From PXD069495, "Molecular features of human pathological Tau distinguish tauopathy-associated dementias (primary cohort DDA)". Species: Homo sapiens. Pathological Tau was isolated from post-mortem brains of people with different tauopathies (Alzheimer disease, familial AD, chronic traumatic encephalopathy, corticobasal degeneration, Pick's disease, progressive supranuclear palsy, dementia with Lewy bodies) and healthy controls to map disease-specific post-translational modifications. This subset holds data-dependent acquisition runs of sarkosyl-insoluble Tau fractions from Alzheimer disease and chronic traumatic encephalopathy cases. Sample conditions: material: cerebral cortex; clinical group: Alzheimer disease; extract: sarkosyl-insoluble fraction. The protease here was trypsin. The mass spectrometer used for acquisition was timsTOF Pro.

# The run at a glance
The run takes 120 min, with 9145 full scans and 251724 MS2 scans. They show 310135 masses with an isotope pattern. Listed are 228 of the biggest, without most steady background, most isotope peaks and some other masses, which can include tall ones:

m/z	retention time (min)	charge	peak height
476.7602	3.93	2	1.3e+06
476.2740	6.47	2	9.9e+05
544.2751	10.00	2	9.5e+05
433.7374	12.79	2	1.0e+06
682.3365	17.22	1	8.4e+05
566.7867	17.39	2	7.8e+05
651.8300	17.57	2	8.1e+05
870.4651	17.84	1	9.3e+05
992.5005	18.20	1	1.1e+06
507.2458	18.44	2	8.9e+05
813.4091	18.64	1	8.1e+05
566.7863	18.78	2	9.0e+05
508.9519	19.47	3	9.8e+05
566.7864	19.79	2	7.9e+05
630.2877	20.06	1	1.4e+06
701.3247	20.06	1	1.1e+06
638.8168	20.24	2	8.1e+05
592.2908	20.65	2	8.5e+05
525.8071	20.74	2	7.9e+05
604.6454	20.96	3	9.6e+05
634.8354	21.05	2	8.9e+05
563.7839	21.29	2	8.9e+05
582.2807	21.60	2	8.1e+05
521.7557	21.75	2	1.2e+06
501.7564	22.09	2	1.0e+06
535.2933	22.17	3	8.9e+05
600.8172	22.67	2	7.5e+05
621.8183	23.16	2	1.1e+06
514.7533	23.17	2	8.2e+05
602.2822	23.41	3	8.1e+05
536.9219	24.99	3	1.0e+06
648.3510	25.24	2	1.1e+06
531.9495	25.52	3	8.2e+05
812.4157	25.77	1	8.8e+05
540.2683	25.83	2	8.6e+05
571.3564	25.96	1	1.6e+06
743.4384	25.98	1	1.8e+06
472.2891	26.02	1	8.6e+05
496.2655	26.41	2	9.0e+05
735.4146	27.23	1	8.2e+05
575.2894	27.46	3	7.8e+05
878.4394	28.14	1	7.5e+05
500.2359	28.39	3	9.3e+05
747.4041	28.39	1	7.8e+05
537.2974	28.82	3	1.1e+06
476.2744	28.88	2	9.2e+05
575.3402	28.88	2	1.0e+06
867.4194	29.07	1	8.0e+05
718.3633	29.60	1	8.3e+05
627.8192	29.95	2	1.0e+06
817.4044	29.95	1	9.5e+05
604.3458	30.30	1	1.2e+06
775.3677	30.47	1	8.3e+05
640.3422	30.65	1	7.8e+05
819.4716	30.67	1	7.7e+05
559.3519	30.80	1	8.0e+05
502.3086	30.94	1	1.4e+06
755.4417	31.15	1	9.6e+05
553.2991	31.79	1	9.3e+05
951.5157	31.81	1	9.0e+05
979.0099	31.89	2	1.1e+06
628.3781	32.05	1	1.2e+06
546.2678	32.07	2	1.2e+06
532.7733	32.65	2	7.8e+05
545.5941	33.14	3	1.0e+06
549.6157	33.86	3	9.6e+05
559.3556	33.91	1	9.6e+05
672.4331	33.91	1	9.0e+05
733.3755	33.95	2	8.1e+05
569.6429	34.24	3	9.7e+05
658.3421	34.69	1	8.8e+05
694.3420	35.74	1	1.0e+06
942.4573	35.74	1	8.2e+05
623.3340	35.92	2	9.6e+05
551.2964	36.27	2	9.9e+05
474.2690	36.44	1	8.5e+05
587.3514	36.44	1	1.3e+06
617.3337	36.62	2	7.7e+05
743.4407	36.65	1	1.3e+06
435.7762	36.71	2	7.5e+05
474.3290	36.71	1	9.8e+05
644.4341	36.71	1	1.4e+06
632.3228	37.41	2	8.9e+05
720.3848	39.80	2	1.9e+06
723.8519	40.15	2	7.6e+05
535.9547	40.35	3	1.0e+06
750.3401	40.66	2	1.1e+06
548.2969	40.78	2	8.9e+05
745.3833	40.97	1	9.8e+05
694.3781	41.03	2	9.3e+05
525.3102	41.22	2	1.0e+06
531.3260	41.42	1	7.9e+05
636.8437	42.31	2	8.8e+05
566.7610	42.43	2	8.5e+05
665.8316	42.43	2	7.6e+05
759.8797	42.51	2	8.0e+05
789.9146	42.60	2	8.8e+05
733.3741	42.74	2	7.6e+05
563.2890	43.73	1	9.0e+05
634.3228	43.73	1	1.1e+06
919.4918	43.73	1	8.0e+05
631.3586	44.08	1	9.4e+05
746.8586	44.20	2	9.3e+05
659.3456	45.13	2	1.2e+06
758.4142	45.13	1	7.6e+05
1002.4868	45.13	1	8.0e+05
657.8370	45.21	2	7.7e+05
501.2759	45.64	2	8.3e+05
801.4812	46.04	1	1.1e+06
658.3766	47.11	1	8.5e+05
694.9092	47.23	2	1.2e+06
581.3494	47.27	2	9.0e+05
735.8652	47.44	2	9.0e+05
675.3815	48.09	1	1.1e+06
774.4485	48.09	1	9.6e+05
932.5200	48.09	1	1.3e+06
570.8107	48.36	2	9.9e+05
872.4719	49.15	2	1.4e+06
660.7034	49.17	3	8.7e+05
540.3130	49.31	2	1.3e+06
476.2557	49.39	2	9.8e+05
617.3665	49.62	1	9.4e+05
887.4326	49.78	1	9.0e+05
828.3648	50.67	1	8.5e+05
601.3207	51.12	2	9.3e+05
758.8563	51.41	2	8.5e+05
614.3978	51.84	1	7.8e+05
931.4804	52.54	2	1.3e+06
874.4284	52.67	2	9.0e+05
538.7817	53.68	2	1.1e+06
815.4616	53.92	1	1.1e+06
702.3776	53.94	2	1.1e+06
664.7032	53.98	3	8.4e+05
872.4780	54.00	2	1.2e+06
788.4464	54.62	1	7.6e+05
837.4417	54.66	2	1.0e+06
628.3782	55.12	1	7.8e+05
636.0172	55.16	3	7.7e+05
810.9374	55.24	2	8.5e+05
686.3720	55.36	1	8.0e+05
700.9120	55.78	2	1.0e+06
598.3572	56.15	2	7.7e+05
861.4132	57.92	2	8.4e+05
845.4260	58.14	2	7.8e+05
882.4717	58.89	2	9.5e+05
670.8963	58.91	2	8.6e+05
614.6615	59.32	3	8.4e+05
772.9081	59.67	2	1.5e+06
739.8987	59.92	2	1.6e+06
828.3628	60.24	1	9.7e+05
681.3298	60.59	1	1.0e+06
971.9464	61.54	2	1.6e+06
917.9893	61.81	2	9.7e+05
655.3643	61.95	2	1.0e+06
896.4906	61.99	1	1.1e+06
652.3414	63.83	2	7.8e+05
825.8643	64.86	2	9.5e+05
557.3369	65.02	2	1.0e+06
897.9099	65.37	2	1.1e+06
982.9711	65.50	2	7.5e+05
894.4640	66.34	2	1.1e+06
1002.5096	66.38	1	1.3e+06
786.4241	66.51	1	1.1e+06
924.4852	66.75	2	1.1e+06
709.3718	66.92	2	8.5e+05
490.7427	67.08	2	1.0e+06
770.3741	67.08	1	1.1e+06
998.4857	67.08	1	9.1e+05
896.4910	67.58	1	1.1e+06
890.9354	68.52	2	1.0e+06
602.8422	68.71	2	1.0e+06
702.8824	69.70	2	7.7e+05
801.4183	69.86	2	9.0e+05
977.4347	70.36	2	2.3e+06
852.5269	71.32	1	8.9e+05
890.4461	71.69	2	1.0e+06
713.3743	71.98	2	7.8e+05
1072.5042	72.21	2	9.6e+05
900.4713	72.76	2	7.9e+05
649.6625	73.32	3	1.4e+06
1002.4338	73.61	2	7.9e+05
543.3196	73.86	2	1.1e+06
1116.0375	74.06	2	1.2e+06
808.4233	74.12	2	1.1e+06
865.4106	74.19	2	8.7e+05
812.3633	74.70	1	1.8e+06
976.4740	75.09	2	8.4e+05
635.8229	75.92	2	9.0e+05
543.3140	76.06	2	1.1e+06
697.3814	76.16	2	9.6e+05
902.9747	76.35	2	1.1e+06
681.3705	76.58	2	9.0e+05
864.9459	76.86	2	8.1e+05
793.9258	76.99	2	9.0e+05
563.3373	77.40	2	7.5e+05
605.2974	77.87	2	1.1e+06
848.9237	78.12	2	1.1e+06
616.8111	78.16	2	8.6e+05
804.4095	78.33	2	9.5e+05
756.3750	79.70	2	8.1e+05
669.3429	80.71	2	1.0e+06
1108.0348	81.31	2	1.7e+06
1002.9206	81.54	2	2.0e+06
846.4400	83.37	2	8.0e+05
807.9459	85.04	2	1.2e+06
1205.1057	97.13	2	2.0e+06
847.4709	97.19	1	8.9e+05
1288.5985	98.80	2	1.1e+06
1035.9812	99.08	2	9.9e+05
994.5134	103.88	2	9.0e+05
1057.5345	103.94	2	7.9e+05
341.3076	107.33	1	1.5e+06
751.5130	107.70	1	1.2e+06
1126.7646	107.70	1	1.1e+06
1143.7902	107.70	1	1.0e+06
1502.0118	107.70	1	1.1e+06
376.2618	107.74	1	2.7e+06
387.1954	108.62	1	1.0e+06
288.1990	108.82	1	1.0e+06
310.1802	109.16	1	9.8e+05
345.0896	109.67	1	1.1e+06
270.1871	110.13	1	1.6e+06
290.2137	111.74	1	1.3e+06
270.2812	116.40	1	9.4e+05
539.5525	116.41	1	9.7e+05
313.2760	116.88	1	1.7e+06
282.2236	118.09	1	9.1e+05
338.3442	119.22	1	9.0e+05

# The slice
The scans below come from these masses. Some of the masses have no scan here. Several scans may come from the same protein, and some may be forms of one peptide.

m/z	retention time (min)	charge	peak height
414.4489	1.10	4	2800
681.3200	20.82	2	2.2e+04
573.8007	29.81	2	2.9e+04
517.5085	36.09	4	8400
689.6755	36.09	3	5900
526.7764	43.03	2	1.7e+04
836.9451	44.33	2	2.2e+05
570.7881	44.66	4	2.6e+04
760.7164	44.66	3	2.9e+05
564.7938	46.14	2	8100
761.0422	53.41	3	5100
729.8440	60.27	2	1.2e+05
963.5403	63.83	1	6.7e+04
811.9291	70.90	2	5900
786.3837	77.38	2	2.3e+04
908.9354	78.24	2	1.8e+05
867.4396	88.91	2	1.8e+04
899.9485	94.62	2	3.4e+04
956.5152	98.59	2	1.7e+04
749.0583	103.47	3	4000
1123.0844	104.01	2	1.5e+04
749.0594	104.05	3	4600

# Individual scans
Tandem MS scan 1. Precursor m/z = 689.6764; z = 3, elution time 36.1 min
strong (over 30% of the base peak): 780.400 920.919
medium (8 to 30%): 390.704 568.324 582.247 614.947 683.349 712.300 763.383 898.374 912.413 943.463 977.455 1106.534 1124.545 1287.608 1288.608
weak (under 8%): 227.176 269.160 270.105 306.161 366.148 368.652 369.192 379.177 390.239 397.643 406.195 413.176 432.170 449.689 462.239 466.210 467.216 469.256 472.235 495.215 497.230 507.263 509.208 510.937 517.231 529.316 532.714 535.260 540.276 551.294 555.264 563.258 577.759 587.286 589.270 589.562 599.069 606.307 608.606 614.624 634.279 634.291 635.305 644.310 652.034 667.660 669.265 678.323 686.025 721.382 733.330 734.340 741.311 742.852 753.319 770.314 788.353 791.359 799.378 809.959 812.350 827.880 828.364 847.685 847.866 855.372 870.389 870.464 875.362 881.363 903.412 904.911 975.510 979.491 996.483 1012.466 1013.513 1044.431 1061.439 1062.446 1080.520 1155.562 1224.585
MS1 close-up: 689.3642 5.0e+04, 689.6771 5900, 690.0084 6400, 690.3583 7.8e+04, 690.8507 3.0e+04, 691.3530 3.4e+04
Proposed sequence: IIWGNHSSTQYPDVNHAK (confidence 0.99)
Peak annotations: y4 (469.256) | y5 (568.324) | y6 (683.349) | y7 (780.400) | y7²⁺ (390.704) | y8 (943.463) | y8²⁺ (472.235) | y14²⁺ (799.378) | y15²⁺ (827.880) | y16²⁺ (920.919) | y17²⁺ (977.455) | b2 (227.176) | b6 (721.382) | b9 (996.483) | b10 (1124.545) | b11 (1287.608) | b11²⁺ (644.310) | y5-NH3 (551.294) | y7-NH3 (763.383) | y10-NH3 (1155.562) | y13-H2O²⁺ (733.330) | y16-NH3²⁺ (912.413) | b10-H2O (1106.534) | b11-H2O²⁺ (635.305) | b14-NH3²⁺ (791.359) | internal HSST (413.176) | internal PDVNH (563.258) | internal PDVNHA (634.291) | b11 isotope (1288.608)

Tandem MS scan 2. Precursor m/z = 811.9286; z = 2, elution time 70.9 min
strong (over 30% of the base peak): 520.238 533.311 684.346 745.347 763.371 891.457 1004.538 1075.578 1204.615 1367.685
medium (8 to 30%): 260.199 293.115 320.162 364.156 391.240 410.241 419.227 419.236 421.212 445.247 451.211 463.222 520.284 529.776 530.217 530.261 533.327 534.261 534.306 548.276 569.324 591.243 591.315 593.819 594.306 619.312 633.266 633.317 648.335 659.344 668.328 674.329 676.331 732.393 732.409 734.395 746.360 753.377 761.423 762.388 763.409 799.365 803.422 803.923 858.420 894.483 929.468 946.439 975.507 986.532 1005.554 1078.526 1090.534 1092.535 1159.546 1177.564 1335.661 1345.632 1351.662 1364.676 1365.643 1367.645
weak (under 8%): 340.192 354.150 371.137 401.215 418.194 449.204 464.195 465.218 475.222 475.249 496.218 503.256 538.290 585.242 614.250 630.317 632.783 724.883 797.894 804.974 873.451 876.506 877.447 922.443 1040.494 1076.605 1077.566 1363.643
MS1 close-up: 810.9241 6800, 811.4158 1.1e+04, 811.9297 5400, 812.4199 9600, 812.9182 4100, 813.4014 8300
Proposed sequence: VGVYEALKDDSWLK (confidence 0.99)
Peak annotations: y2 (260.199) | y4 (533.311) | y5 (648.335) | y6 (763.371) | y7 (891.457) | y8 (1004.538) | y9 (1075.578) | y9²⁺ (538.290) | y10 (1204.615) | y11 (1367.685) | y11²⁺ (684.346) | y13²⁺ (762.388) | b4 (419.227) | b5 (548.276) | b6 (619.312) | b7 (732.393) | b9 (975.507) | b10 (1090.534) | b11 (1177.564) | b12 (1363.643) | y5-H2O (630.317) | y6-H2O (745.347) | y7-H2O (873.451) | y8-H2O (986.532) | y9-NH3²⁺ (529.776) | y10-H2O²⁺ (593.819) | y10-NH3²⁺ (594.306) | y12-H2O²⁺ (724.883) | y13-H2O²⁺ (753.377) | b4-H2O (401.215) | b5-H2O (530.261) | b11-H2O (1159.546) | b12-H2O (1345.632) | a6 (591.315) | a12 (1335.661) | precursor-NH3²⁺ (803.422) | internal YE (293.115) | internal GVY (320.162) | internal GVYE (449.204) | internal VYEA (463.222) | precursor-NH3²⁺ isotope (803.923)

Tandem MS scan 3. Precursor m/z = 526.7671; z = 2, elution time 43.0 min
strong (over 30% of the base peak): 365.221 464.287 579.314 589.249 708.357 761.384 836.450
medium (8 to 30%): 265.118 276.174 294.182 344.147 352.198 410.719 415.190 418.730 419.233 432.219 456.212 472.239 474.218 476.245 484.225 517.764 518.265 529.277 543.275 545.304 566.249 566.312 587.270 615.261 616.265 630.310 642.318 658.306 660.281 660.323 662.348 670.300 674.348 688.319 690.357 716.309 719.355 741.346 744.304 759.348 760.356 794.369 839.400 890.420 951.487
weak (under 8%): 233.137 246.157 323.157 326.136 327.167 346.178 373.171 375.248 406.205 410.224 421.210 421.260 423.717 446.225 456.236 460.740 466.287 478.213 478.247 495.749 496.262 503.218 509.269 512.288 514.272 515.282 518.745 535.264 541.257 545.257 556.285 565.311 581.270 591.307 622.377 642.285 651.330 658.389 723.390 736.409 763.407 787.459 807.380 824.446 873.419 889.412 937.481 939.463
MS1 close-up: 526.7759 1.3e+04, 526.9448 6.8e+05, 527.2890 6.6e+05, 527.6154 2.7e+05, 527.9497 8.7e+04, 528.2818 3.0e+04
Proposed sequence: TDKEDVAFK (confidence 0.99)
Peak annotations: y2 (294.182) | y3 (365.221) | y4 (464.287) | y5 (579.314) | y6 (708.357) | y7 (836.450) | y7²⁺ (418.730) | y8 (951.487) | y8²⁺ (476.245) | b4 (474.218) | b5 (589.249) | b6 (688.319) | b7 (759.348) | y6-H2O (690.357) | y7-NH3²⁺ (410.224) | b3-H2O (327.167) | b4-H2O (456.212) | b6-H2O (670.300) | b7-H2O (741.346) | a4 (446.225) | a6 (660.323) | precursor-H2O²⁺ (517.764) | internal EDV-H2O (326.136) | internal EDV (344.147) | internal DKE (373.171) | internal KEDV (472.239) | precursor-H2O²⁺ isotope (518.265)

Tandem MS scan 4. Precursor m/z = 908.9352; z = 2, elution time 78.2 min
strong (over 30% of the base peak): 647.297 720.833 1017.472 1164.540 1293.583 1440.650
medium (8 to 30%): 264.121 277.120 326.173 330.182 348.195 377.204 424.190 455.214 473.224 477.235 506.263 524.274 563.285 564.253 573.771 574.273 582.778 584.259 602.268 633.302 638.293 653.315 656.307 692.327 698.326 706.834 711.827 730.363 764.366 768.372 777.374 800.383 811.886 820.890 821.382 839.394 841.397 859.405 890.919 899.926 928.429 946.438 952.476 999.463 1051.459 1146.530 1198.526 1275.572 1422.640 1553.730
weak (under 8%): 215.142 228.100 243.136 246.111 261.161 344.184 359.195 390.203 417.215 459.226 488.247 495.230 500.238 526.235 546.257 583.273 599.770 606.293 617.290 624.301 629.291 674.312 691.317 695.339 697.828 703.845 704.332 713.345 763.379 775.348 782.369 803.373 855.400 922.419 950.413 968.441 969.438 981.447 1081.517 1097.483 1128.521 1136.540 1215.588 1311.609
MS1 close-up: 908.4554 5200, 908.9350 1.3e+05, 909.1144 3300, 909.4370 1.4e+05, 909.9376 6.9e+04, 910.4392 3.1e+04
Proposed sequence: ELTEEKESAFEFLSSA (confidence 0.99)
Peak annotations: y3 (264.121) | y4 (377.204) | y5 (524.274) | y6 (653.315) | y7 (800.383) | y11 (1215.588) | b2 (243.136) | b3 (344.184) | b4 (473.224) | b5 (602.268) | b6 (730.363) | b7 (859.405) | b8 (946.438) | b9 (1017.472) | b10 (1164.540) | b10²⁺ (582.778) | b11 (1293.583) | b11²⁺ (647.297) | b12 (1440.650) | b12²⁺ (720.833) | b13 (1553.730) | b13²⁺ (777.374) | b14²⁺ (820.890) | y3-H2O (246.111) | y4-H2O (359.195) | y5-H2O (506.263) | y7-H2O (782.369) | b3-H2O (326.173) | b4-H2O (455.214) | b5-H2O (584.259) | b6-NH3 (713.345) | b7-H2O (841.397) | b8-H2O (928.429) | b9-H2O (999.463) | b9-H2O²⁺ (500.238) | b10-H2O (1146.530) | b10-H2O²⁺ (573.771) | b11-H2O (1275.572) | b11-H2O²⁺ (638.293) | b12-H2O (1422.640) | b12-H2O²⁺ (711.827) | b13-H2O²⁺ (768.372) | b14-H2O²⁺ (811.886) | b15-H2O²⁺ (855.400) | a2 (215.142) | a5 (574.273) | precursor-H2O²⁺ (899.926) | internal FL (261.161) | internal FE (277.120) | internal FLS-H2O (330.182) | internal FLS (348.195) | internal EFL (390.203) | internal FEF (424.190) | internal EFLS (477.235)

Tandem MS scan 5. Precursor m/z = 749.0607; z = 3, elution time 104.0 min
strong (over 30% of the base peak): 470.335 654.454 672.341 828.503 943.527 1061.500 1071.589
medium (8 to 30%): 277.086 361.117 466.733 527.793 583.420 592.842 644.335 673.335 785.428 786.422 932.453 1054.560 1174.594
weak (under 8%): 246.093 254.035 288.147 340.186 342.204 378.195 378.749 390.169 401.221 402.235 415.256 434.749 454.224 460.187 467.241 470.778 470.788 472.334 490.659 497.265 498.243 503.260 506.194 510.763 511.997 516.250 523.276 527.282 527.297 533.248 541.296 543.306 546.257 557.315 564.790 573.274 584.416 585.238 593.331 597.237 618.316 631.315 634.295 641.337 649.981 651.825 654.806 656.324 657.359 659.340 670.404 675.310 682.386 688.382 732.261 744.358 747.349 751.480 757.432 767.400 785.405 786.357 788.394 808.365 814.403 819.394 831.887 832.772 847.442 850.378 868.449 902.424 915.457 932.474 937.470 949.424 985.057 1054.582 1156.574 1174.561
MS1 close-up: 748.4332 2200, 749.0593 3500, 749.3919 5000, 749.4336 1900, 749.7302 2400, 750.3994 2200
Proposed sequence: MGVLDGVLM(ox)ELQDC(pam)ALPLLK (confidence 0.99)
Peak annotations: y4 (470.335) | y5 (583.420) | y6 (654.454) | y7 (828.503) | y8 (943.527) | y9 (1071.589) | y10²⁺ (592.842) | y11²⁺ (657.359) | b4 (401.221) | b5 (516.250) | b6 (573.274) | b7 (672.341) | b8 (785.428) | b9 (932.453) | b10 (1061.500) | b11 (1174.594) | y9-NH3 (1054.560) | y9-H2O²⁺ (527.297) | y9-NH3²⁺ (527.793) | b5-H2O (498.243) | b8-H2O (767.400) | b11-H2O (1156.574) | a8 (757.432) | internal C(pam)A (246.093) | internal M(ox)E (277.086) | internal DC(pam)A (361.117) | internal LM(ox)E (390.169)

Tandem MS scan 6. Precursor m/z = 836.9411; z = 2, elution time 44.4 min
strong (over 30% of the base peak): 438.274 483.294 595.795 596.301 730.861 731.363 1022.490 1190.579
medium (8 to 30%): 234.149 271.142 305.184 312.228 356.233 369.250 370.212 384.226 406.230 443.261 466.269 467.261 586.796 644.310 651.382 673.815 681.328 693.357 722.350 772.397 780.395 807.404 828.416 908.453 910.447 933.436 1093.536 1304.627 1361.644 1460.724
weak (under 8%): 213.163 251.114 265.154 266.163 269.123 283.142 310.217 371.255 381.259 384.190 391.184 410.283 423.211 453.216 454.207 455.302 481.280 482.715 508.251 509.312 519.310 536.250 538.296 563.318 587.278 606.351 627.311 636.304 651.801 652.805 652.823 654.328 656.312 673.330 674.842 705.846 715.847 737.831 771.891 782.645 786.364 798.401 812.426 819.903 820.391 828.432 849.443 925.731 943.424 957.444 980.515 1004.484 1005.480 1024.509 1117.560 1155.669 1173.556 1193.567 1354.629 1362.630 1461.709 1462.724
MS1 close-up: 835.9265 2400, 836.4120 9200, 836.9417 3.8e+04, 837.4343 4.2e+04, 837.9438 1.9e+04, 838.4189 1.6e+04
Proposed sequence: IVVGNPANTNC(pam)LTASK (confidence 0.99)
Peak annotations: y2 (234.149) | y3 (305.184) | y4 (406.230) | y5 (519.310) | y6 (693.357) | y7 (807.404) | y8 (908.453) | y9 (1022.490) | y10 (1093.536) | y11 (1190.579) | y11²⁺ (595.795) | y12 (1304.627) | y12²⁺ (652.823) | y13 (1361.644) | y13²⁺ (681.328) | y14 (1460.724) | y14²⁺ (730.861) | y15²⁺ (780.395) | b2 (213.163) | b3 (312.228) | b4 (369.250) | b5 (483.294) | b7 (651.382) | b10 (980.515) | y9-H2O (1004.484) | y9-NH3 (1005.480) | y11-NH3 (1173.556) | y11-H2O²⁺ (586.796) | y11-NH3²⁺ (587.278) | y12-NH3²⁺ (644.310) | y14-NH3²⁺ (722.350) | y15-NH3²⁺ (771.891) | b5-NH3 (466.269) | b6-NH3 (563.318) | b9-NH3 (849.443) | precursor-NH3²⁺ (828.432) | internal GNP (269.123) | internal VGN (271.142) | internal NPA (283.142) | internal VVGN (370.212) | internal PANT (384.190) | y11²⁺ isotope (596.301) | y14²⁺ isotope (731.363)

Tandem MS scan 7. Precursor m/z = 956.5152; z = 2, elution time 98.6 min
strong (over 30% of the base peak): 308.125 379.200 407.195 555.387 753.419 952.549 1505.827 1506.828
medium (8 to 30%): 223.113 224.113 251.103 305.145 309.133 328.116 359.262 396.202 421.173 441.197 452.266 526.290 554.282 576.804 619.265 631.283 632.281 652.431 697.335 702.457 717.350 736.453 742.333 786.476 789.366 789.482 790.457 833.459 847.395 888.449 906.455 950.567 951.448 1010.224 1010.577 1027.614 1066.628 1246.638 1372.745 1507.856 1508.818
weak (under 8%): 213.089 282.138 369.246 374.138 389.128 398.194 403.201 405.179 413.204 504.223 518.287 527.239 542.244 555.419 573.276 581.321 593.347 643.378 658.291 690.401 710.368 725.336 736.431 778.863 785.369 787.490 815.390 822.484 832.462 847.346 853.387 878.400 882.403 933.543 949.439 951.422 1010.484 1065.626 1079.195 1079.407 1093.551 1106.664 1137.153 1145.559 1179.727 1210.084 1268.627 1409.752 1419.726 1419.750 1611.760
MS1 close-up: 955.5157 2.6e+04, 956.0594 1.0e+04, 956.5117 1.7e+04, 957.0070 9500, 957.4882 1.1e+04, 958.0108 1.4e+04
Proposed sequence: SYGVPDDLLYSFPVVIK (confidence 0.99)
Peak annotations: y3 (359.262) | y5 (555.387) | y6 (702.457) | y7 (789.482) | y8 (952.549) | y9 (1065.626) | y13 (1505.827) | y13²⁺ (753.419) | b2 (251.103) | b3 (308.125) | b4 (407.195) | b6 (619.265) | b8 (847.395) | a4 (379.200) | internal PDD (328.116) | internal PDDL (441.197) | internal PDDLL (554.282) | internal PDDLLY (717.350) | y13 isotope (1506.828)

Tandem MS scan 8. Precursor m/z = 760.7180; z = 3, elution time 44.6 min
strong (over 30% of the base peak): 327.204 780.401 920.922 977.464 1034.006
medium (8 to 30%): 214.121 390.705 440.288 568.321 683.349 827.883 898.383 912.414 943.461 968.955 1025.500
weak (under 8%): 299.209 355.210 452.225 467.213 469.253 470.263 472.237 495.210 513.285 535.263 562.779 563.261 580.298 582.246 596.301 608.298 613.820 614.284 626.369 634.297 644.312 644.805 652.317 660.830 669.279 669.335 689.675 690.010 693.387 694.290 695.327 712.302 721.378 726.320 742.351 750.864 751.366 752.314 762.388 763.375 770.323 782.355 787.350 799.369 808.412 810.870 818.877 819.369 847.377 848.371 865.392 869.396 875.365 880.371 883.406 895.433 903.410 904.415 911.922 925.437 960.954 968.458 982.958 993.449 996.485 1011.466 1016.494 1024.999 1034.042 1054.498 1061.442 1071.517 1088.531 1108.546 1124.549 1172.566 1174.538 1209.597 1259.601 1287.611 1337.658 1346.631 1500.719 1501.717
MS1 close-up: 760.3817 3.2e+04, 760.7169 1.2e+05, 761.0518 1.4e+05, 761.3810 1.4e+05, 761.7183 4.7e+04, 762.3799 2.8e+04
Compared with scan 1, the neutral mass is about 213.12 Da heavier. Recurring here: that scan's y7, y7²⁺, y8, y8²⁺, y14²⁺, y15²⁺, y16²⁺ and y17²⁺. Moved by the same mass, divided by the ion's charge: that scan's b9 to 1209.597 (b11 here), b10 to 1337.658 (b12 here), b11 to 1500.719 (b13 here), b11²⁺ to 750.864 (b13²⁺ here).
Proposed sequence: NVIIWGNHSSTQYPDVNHAK (confidence 0.99)
Peak annotations: y3 (355.210) | y4 (469.253) | y5 (568.321) | y6 (683.349) | y7 (780.401) | y7²⁺ (390.705) | y8 (943.461) | y8²⁺ (472.237) | y9 (1071.517) | y10 (1172.566) | y11 (1259.601) | y12 (1346.631) | y13²⁺ (742.351) | y14²⁺ (799.369) | y15²⁺ (827.883) | y16²⁺ (920.922) | y17²⁺ (977.464) | y18²⁺ (1034.006) | y18³⁺ (689.675) | b2 (214.121) | b3 (327.204) | b4 (440.288) | b5 (626.369) | b10 (1108.546) | b11 (1209.597) | b12 (1337.658) | b12²⁺ (669.335) | b13 (1500.719) | b13²⁺ (750.864) | y4-NH3 (452.225) | y7-H2O (762.388) | y7-NH3 (763.375) | y9-NH3 (1054.498) | y15-H2O²⁺ (818.877) | y15-NH3²⁺ (819.369) | y16-H2O²⁺ (911.922) | y16-NH3²⁺ (912.414) | y17-H2O²⁺ (968.458) | y17-NH3²⁺ (968.955) | y18-H2O²⁺ (1024.999) | y18-NH3²⁺ (1025.500) | b11-H2O²⁺ (596.301) | b12-NH3²⁺ (660.830) | a3 (299.209) | internal WGNH (495.210) | internal PDVNH (563.261) | internal PDVNHA (634.297) | y18³⁺ isotope (690.010) | b13²⁺ isotope (751.366) | b13 isotope (1501.717)

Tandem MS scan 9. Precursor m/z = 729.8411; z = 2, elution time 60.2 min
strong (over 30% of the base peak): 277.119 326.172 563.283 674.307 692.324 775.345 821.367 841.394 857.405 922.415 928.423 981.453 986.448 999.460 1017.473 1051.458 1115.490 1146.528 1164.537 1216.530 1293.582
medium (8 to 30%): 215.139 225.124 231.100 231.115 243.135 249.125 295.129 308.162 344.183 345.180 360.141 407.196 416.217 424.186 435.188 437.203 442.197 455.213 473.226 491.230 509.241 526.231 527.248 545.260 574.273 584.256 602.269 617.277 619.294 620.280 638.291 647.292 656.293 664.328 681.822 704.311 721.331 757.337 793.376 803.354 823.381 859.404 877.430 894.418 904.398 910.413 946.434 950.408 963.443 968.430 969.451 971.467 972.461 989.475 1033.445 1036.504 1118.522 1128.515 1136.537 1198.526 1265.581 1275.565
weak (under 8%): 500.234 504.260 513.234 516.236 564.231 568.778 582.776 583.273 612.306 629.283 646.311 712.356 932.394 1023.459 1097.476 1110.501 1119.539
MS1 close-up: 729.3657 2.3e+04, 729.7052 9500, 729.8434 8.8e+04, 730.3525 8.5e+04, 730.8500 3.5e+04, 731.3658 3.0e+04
Relative to scan 4, this peptide measures about 358.19 Da lighter. Recurring here: scan 4's b5, b7, b8, b9, b10, b10²⁺, b11 and b11²⁺. Moved by the same mass: scan 4's y6 to 295.129 (y2 here), y7 to 442.197 (y3 here), y11 to 857.405 (y7 here).
Proposed sequence: ELTEEKESAFEF (confidence 0.99)
Peak annotations: y2 (295.129) | y3 (442.197) | y4 (513.234) | y7 (857.405) | y8 (986.448) | y9 (1115.490) | y10 (1216.530) | b2 (243.135) | b3 (344.183) | b4 (473.226) | b5 (602.269) | b7 (859.404) | b8 (946.434) | b9 (1017.473) | b9²⁺ (509.241) | b10 (1164.537) | b10²⁺ (582.776) | b11 (1293.582) | b11²⁺ (647.292) | y2-H2O (277.119) | y3-H2O (424.186) | y8-H2O (968.430) | y9-H2O (1097.476) | y10-H2O (1198.526) | b2-H2O (225.124) | b3-H2O (326.172) | b4-H2O (455.213) | b5-H2O (584.256) | b6-H2O (712.356) | b7-H2O (841.394) | b8-H2O (928.423) | b9-H2O (999.460) | b9-H2O²⁺ (500.234) | b10-H2O (1146.528) | b11-H2O (1275.565) | b11-H2O²⁺ (638.291) | a2 (215.139) | a5 (574.273) | a9 (989.475) | precursor-NH3²⁺ (721.331) | internal TE (231.100) | internal KES (345.180) | internal TEE (360.141) | internal KESA (416.217) | internal ESAF (435.188) | b10²⁺ isotope (583.273)

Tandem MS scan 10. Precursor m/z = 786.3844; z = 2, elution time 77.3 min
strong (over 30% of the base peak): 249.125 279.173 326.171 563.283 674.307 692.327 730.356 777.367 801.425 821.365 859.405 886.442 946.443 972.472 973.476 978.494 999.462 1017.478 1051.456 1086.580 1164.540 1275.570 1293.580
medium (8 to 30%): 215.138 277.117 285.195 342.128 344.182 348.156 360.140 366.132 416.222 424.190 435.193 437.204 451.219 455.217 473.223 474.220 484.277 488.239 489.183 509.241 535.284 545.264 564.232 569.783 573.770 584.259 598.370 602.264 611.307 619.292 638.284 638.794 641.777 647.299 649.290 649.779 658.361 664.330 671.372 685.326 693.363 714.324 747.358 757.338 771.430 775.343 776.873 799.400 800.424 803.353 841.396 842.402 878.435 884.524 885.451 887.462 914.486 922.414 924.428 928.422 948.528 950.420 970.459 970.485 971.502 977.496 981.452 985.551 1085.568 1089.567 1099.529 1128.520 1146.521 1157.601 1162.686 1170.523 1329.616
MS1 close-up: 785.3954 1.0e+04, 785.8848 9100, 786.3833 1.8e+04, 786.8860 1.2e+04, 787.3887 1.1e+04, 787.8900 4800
Relative to scan 9, the neutral mass is about 113.09 Da heavier. Shared peaks include that scan's b5, b7, b8, b9, b9²⁺, b10, b11 and b11²⁺. Moved by the same mass: scan 9's y7 to 970.485 (y8 here), y8 to 1099.529 (y9 here), y10 to 1329.616 (y11 here).
Proposed sequence: ELTEEKESAFEFL (confidence 0.99)
Peak annotations: y2 (279.173) | y7 (842.402) | y8 (970.485) | y9 (1099.529) | y11 (1329.616) | b3 (344.182) | b4 (473.223) | b5 (602.264) | b6 (730.356) | b7 (859.405) | b8 (946.443) | b9 (1017.478) | b9²⁺ (509.241) | b10 (1164.540) | b11 (1293.580) | b11²⁺ (647.299) | b3-H2O (326.171) | b4-H2O (455.217) | b5-H2O (584.259) | b7-H2O (841.396) | b8-H2O (928.422) | b9-H2O (999.462) | b10-H2O (1146.521) | b10-H2O²⁺ (573.770) | b11-H2O (1275.570) | b11-H2O²⁺ (638.284) | b11-NH3²⁺ (638.794) | a2 (215.138) | precursor-H2O²⁺ (777.367) | internal TEE-H2O (342.128) | internal AFE (348.156) | internal TEE (360.140) | internal EKES (474.220) | internal TEEK (488.239)

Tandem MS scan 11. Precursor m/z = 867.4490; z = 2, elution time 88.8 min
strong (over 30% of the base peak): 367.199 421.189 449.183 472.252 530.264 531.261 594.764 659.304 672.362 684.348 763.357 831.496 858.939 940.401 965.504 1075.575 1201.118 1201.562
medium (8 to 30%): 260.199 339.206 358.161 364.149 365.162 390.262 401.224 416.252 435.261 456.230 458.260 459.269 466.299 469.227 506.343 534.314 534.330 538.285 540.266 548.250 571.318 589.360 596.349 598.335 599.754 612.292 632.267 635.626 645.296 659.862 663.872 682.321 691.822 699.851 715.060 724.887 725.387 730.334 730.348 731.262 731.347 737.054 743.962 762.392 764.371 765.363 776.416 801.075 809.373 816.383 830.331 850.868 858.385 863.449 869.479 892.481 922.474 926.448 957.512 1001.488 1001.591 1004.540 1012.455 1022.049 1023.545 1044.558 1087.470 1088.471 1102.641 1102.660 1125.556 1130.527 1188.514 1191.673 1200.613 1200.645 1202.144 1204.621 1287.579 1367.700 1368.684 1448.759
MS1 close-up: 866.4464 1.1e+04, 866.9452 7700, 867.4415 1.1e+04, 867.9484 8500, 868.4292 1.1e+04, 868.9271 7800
Against scan 2, the neutral mass is about 111.04 Da heavier. The peaks in common include that scan's y6, y8, y9, y9²⁺, y10, y11, y11²⁺ and y13²⁺. Shifted by that mass: scan 2's b4 to 530.264 (b5 here), b5 to 659.304 (b6 here), b10 to 1201.562 (b11 here).
Proposed sequence: (pyro)-EVGVYEALKDDSWLK (confidence 0.70); or other (confidence 0.30)
Peak annotations: y2 (260.199) | y6 (763.357) | y8 (1004.540) | y9 (1075.575) | y9²⁺ (538.285) | y10 (1204.621) | y11 (1367.700) | y11²⁺ (684.348) | y13²⁺ (762.392) | b4 (367.199) | b5 (530.264) | b6 (659.304) | b7 (730.334) | b11 (1201.562) | y12-H2O (1448.759) | y12-H2O²⁺ (724.887) | a4 (339.206) | precursor-NH3²⁺ (858.939) | internal YEA (364.149) | y12-H2O²⁺ isotope (725.387)

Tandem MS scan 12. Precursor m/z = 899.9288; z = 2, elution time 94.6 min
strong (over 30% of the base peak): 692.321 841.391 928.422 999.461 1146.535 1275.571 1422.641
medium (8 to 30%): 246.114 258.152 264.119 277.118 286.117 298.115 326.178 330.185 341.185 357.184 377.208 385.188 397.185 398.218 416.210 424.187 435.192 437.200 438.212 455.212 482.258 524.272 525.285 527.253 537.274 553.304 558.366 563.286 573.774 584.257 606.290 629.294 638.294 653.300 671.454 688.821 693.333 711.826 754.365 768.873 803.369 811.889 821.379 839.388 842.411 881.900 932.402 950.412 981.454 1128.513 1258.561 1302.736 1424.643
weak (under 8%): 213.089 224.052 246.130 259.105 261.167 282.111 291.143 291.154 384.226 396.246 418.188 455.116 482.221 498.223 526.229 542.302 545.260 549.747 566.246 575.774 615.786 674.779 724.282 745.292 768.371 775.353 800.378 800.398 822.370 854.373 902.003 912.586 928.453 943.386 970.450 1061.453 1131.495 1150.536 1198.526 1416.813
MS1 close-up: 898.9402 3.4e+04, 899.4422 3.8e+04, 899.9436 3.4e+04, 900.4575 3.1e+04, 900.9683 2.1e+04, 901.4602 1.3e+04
Relative to scan 4, the neutral mass is about 18.01 Da lighter. Recurring here: that scan's y3, y4, y5 and y7. Moved by the same mass: that scan's b4 to 455.212, b5 to 584.257, b7 to 841.391, b8 to 928.422, b9 to 999.461.
Proposed sequence: (pyro)-ELTEEKESAFEFLSSA (confidence 0.70); or other (confidence 0.30)
Peak annotations: y3 (264.119) | y4 (377.208) | y5 (524.272) | y7 (800.378) | b4 (455.212) | b5 (584.257) | b7 (841.391) | b8 (928.422) | b9 (999.461) | b10 (1146.535) | b10²⁺ (573.774) | b11 (1275.571) | b11²⁺ (638.294) | b12 (1422.641) | b12²⁺ (711.826) | b13²⁺ (768.371) | b14²⁺ (811.889) | b4-H2O (437.200) | b5-H2O (566.246) | b9-H2O (981.454) | b10-H2O (1128.513) | b11-NH3 (1258.561) | b11-H2O²⁺ (629.294) | b14-NH3²⁺ (803.369) | internal FE-H2O (259.105) | internal FE (277.118) | internal FEF (424.187) | internal FEFL (537.274) | b13²⁺ isotope (768.873)

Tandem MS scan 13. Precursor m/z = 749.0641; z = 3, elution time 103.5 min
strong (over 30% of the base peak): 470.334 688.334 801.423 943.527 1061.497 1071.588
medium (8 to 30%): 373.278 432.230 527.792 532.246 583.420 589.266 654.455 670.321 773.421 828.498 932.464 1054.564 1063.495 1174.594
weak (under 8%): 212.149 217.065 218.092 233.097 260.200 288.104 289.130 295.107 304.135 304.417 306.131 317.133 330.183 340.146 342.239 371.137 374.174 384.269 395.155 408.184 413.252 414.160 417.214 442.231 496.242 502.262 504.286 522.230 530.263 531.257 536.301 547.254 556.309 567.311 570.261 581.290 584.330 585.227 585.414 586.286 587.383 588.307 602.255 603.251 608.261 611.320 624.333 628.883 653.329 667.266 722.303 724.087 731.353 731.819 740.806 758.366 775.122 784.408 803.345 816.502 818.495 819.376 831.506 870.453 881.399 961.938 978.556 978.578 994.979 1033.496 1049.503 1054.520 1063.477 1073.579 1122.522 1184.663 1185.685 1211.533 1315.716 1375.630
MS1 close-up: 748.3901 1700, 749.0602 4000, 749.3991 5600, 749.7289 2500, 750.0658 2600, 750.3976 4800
The same precursor as scan 5. A modification may sit on another residue here, which would move the fragments between the two sites. Recurring here: scan 5's b10, b11, y4, y5, y6, y7, y8 and y9.
Proposed sequence: M(ox)GVLDGVLMELQDC(pam)ALPLLK (confidence 0.99)
Peak annotations: y2 (260.200) | y3 (373.278) | y4 (470.334) | y5 (583.420) | y6 (654.455) | y7 (828.498) | y8 (943.527) | y9 (1071.588) | y9²⁺ (536.301) | y10 (1184.663) | b3 (304.135) | b4 (417.214) | b5 (532.246) | b6 (589.266) | b7 (688.334) | b8 (801.423) | b9 (932.464) | b10 (1061.497) | b11 (1174.594) | y9-NH3 (1054.564) | y9-NH3²⁺ (527.792) | y10-NH3²⁺ (584.330) | b7-CH4SO (624.333) | b7-H2O (670.321) | a8 (773.421) | internal LME (374.174)

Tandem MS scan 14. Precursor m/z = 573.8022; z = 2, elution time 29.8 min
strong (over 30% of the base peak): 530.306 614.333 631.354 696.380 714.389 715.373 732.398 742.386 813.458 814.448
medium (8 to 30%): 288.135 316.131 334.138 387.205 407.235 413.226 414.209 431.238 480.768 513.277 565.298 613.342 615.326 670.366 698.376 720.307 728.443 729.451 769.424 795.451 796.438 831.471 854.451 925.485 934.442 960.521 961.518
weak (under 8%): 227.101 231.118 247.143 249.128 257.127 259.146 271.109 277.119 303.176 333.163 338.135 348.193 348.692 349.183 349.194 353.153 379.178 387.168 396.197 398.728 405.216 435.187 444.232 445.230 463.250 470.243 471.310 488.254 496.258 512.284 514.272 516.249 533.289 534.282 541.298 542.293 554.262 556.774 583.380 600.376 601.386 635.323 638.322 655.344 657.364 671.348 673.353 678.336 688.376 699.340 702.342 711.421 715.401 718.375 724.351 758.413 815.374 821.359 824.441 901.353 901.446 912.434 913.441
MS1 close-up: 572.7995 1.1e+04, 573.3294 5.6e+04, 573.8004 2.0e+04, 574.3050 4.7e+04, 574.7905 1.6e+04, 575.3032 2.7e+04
Proposed sequence: GEFVT(-h2o)TVQQR (confidence 0.75); or GEFVTT(-h2o)VQQR (confidence 0.15); or other (confidence 0.10)
The doubt is over which residue is modified.
Peak annotations for the leading candidate: y2 (303.176) | y3 (431.238) | y4 (530.306) | y5 (631.354) | y6 (714.389) | y7 (813.458) | y7²⁺ (407.235) | y8 (960.521) | y8²⁺ (480.768) | b3 (334.138) | b5 (516.249) | y3-H2O (413.226) | y3-NH3 (414.209) | y4-NH3 (513.277) | y5-H2O (613.342) | y5-NH3 (614.333) | y6-H2O (696.380) | y6-H2O²⁺ (348.692) | y6-NH3²⁺ (349.183) | y7-H2O (795.451) | y7-NH3 (796.438) | b3-H2O (316.131) | a5 (488.254) | internal FV (247.143) | internal QQ (257.127) | internal EF (277.119) | y8 isotope (961.518)

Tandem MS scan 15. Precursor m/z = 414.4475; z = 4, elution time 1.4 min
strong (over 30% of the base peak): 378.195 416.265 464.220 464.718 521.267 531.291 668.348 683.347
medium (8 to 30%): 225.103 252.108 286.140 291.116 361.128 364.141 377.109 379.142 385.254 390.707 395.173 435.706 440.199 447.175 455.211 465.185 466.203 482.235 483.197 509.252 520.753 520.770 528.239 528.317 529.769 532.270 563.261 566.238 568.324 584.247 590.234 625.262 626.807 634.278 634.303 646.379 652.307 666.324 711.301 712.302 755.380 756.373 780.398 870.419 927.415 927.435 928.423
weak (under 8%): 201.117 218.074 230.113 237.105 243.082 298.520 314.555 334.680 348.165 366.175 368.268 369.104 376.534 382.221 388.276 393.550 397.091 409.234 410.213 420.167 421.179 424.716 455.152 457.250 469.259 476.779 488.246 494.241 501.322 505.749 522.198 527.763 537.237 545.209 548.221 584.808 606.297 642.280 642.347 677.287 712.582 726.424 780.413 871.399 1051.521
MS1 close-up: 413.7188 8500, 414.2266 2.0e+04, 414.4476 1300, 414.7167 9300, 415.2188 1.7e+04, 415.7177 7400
Relative to scan 1, the neutral mass is about 412.25 Da lighter. Shared peaks include scan 1's y4, y5, y6, y7 and y7²⁺. Shifted by that mass: scan 1's b9 to 584.247 (b6 here), b10 to 712.302 (b7 here).
Proposed sequence: GNHSSTQYPDVNHAK (confidence 0.99)
Peak annotations: y4 (469.259) | y5 (568.324) | y6 (683.347) | y7 (780.398) | y7²⁺ (390.707) | b5 (483.197) | b6 (584.247) | b7 (712.302) | y6-NH3 (666.324) | y9-NH3²⁺ (527.763) | b3-H2O (291.116) | b4-NH3 (379.142) | b5-H2O (465.185) | b6-H2O (566.238) | b12-NH3²⁺ (642.280)

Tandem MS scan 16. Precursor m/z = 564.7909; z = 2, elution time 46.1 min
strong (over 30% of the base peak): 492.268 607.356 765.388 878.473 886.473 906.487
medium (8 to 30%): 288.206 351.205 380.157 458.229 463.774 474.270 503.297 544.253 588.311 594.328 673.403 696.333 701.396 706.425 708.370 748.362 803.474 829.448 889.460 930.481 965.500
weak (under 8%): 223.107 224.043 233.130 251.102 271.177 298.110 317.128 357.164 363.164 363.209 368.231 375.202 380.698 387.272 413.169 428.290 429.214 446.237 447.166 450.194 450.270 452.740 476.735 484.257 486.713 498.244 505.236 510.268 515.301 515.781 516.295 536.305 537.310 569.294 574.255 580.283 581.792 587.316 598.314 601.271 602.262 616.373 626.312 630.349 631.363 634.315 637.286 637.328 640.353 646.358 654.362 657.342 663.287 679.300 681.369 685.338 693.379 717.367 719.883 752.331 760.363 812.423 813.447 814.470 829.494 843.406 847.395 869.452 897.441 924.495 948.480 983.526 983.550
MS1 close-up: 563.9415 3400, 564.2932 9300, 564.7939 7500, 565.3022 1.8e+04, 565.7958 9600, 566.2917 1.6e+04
Proposed sequence: YSIGNGSVFGK (confidence 0.99)
Peak annotations: y3 (351.205) | y4 (450.270) | y5 (537.310) | y6 (594.328) | y7 (708.370) | y8 (765.388) | y9 (878.473) | y10 (965.500) | b2 (251.102) | b7 (679.300) | y8-NH3 (748.362) | y10-NH3 (948.480) | b6-H2O (574.255) | b8-H2O (760.363) | a2 (223.107)

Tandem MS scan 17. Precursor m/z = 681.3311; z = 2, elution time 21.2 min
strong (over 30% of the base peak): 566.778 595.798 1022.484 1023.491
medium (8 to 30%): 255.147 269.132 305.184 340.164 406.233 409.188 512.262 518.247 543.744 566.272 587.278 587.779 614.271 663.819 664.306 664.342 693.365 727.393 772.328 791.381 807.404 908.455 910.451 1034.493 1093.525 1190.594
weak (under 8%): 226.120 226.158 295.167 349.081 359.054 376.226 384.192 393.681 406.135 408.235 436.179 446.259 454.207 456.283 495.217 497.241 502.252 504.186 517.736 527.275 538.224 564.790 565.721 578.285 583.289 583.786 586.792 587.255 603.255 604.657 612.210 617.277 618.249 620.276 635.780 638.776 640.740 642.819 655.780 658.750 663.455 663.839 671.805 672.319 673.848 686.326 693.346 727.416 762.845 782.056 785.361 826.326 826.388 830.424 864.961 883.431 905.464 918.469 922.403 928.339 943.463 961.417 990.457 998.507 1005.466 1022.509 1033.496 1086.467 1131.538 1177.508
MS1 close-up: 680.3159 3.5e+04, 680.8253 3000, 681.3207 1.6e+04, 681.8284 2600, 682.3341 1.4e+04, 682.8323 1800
Relative to scan 6, this peptide measures about 311.22 Da lighter. The peaks in common include scan 6's y4, y6, y7, y8, y9, y10, y11 and y11²⁺. Shifted by that mass: scan 6's b7 to 340.164 (b4 here).
Proposed sequence: GNPANTNC(pam)LTASK (confidence 0.99)
Peak annotations: y3 (305.184) | y4 (406.233) | y6 (693.365) | y7 (807.404) | y8 (908.455) | y9 (1022.509) | y10 (1093.525) | y11 (1190.594) | y11²⁺ (595.798) | b4 (340.164) | b5 (454.207) | y9-NH3 (1005.466) | y11-H2O²⁺ (586.792) | y11-NH3²⁺ (587.278) | b6-NH3 (538.224) | b8-NH3 (826.326) | precursor-H2O²⁺ (672.319) | internal PANT (384.192)

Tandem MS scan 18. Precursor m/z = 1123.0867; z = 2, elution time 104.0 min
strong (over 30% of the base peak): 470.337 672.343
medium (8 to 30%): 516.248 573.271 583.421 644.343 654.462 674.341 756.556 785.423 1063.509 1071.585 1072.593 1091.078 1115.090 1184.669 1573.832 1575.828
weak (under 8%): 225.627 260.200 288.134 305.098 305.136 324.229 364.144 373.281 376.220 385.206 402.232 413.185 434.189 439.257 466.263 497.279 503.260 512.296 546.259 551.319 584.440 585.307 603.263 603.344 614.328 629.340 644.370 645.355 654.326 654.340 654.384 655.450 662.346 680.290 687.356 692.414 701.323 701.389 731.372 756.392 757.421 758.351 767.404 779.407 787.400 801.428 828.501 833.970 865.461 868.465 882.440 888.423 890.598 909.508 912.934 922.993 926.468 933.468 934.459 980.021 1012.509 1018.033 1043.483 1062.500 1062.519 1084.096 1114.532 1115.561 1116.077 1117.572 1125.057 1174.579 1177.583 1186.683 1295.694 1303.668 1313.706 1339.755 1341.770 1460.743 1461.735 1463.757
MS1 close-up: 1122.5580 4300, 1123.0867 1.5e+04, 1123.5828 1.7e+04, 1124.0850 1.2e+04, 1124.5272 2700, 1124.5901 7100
Same neutral mass as scan 5, at another charge and at about the same time. Recurring here: that scan's b7, b8, b11, y4, y5, y6, y7 and y9.
Proposed sequence: MGVLDGVLM(ox)ELQDC(pam)ALPLLK (confidence 0.99)
Peak annotations: y2 (260.200) | y3 (373.281) | y4 (470.337) | y5 (583.421) | y6 (654.462) | y7 (828.501) | y9 (1071.585) | y10 (1184.669) | y11 (1313.706) | y12 (1460.743) | y13 (1573.832) | y15²⁺ (865.461) | y16²⁺ (922.993) | b3 (288.134) | b5 (516.248) | b6 (573.271) | b7 (672.343) | b8 (785.423) | b11 (1174.579) | y11-H2O (1295.694) | b7-H2O (654.326) | b8-H2O (767.404) | b9-CH4SO (868.465) | b10-H2O (1043.483) | a7 (644.343) | precursor-CH4SO²⁺ (1091.078) | internal LPL (324.229) | internal GVLD (385.206) | y12 isotope (1461.735)

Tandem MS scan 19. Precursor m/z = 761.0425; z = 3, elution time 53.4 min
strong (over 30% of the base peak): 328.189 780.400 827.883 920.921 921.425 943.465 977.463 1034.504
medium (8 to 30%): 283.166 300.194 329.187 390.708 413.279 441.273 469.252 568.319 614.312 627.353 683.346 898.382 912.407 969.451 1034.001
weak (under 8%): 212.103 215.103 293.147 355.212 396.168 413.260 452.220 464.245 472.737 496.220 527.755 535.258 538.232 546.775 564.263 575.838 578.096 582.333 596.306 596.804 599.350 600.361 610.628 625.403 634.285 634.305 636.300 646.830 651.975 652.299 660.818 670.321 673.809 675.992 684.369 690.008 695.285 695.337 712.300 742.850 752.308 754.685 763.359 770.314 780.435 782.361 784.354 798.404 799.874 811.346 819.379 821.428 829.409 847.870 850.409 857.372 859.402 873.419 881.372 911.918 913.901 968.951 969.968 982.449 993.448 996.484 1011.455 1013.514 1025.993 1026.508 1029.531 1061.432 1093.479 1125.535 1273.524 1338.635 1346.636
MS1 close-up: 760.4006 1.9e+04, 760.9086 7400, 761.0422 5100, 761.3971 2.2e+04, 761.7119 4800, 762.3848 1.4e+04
Compared with scan 8, this peptide measures about 0.97 Da heavier. The peaks in common include scan 8's y7, y7²⁺, y8, y12, y15²⁺, y16²⁺, y17²⁺ and y18²⁺. Moved by the same mass: that scan's b5 to 627.353, b12 to 1338.635.
Proposed sequence: N(deam)VIIWGNHSSTQYPDVNHAK (confidence 0.98)
Peak annotations: y3 (355.212) | y4 (469.252) | y5 (568.319) | y6 (683.346) | y7 (780.400) | y7²⁺ (390.708) | y8 (943.465) | y12 (1346.636) | y12²⁺ (673.809) | y15²⁺ (827.883) | y16²⁺ (920.921) | y17²⁺ (977.463) | y17³⁺ (651.975) | y18²⁺ (1034.001) | b2 (215.103) | b3 (328.189) | b4 (441.273) | b5 (627.353) | b6 (684.369) | b7 (798.404) | b12 (1338.635) | b14²⁺ (799.874) | y4-NH3 (452.220) | y7-NH3 (763.359) | y9-NH3²⁺ (527.755) | y15-NH3²⁺ (819.379) | y16-H2O²⁺ (911.918) | y16-NH3²⁺ (912.407) | y17-NH3²⁺ (968.951) | b12-H2O²⁺ (660.818) | b13-NH3²⁺ (742.850) | a3 (300.194) | a4 (413.279) | y16²⁺ isotope (921.425) | y17-NH3²⁺ isotope (969.451)

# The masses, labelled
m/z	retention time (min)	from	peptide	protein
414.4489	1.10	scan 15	GNHSSTQYPDVNHAK	MDH1
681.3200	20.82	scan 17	GNPANTNC(pam)LTASK	MDH1
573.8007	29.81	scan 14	GEFVT(-h2o)TVQQR (site uncertain)	MDH1
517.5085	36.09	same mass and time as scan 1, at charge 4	IIWGNHSSTQYPDVNHAK	MDH1
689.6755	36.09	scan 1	IIWGNHSSTQYPDVNHAK	MDH1
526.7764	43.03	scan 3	TDKEDVAFK	MDH1
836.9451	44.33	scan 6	IVVGNPANTNC(pam)LTASK	MDH1
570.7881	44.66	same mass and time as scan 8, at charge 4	NVIIWGNHSSTQYPDVNHAK	MDH1
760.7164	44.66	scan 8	NVIIWGNHSSTQYPDVNHAK	MDH1
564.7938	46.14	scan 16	YSIGNGSVFGK	MDH1
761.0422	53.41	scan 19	N(deam)VIIWGNHSSTQYPDVNHAK	MDH1
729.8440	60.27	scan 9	ELTEEKESAFEF	MDH1
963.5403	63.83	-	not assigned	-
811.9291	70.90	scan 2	VGVYEALKDDSWLK	MDH1
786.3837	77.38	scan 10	ELTEEKESAFEFL	MDH1
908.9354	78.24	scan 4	ELTEEKESAFEFLSSA	MDH1
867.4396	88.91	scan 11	(pyro)-EVGVYEALKDDSWLK (uncertain)	MDH1, if the peptide is right
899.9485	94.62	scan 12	(pyro)-ELTEEKESAFEFLSSA (uncertain)	MDH1, if the peptide is right
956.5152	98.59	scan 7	SYGVPDDLLYSFPVVIK	MDH1
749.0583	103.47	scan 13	M(ox)GVLDGVLMELQDC(pam)ALPLLK	MDH1
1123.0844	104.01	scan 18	MGVLDGVLM(ox)ELQDC(pam)ALPLLK	MDH1
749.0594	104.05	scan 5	MGVLDGVLM(ox)ELQDC(pam)ALPLLK	MDH1

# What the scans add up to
- Scans 1, 2, 3, 4, 5, 6, 7, 8, 9, 10, 13, 14, 15, 16, 17, 18 and 19: 14 peptides of Malate dehydrogenase, cytoplasmic (MDH1, P40925). These scans cover residues 22-32, 47-66, 71-79, 127-142, 180-199, 207-230, 277-293 and 319-334 of its 334 residues. Scans 11 and 12 may belong here too.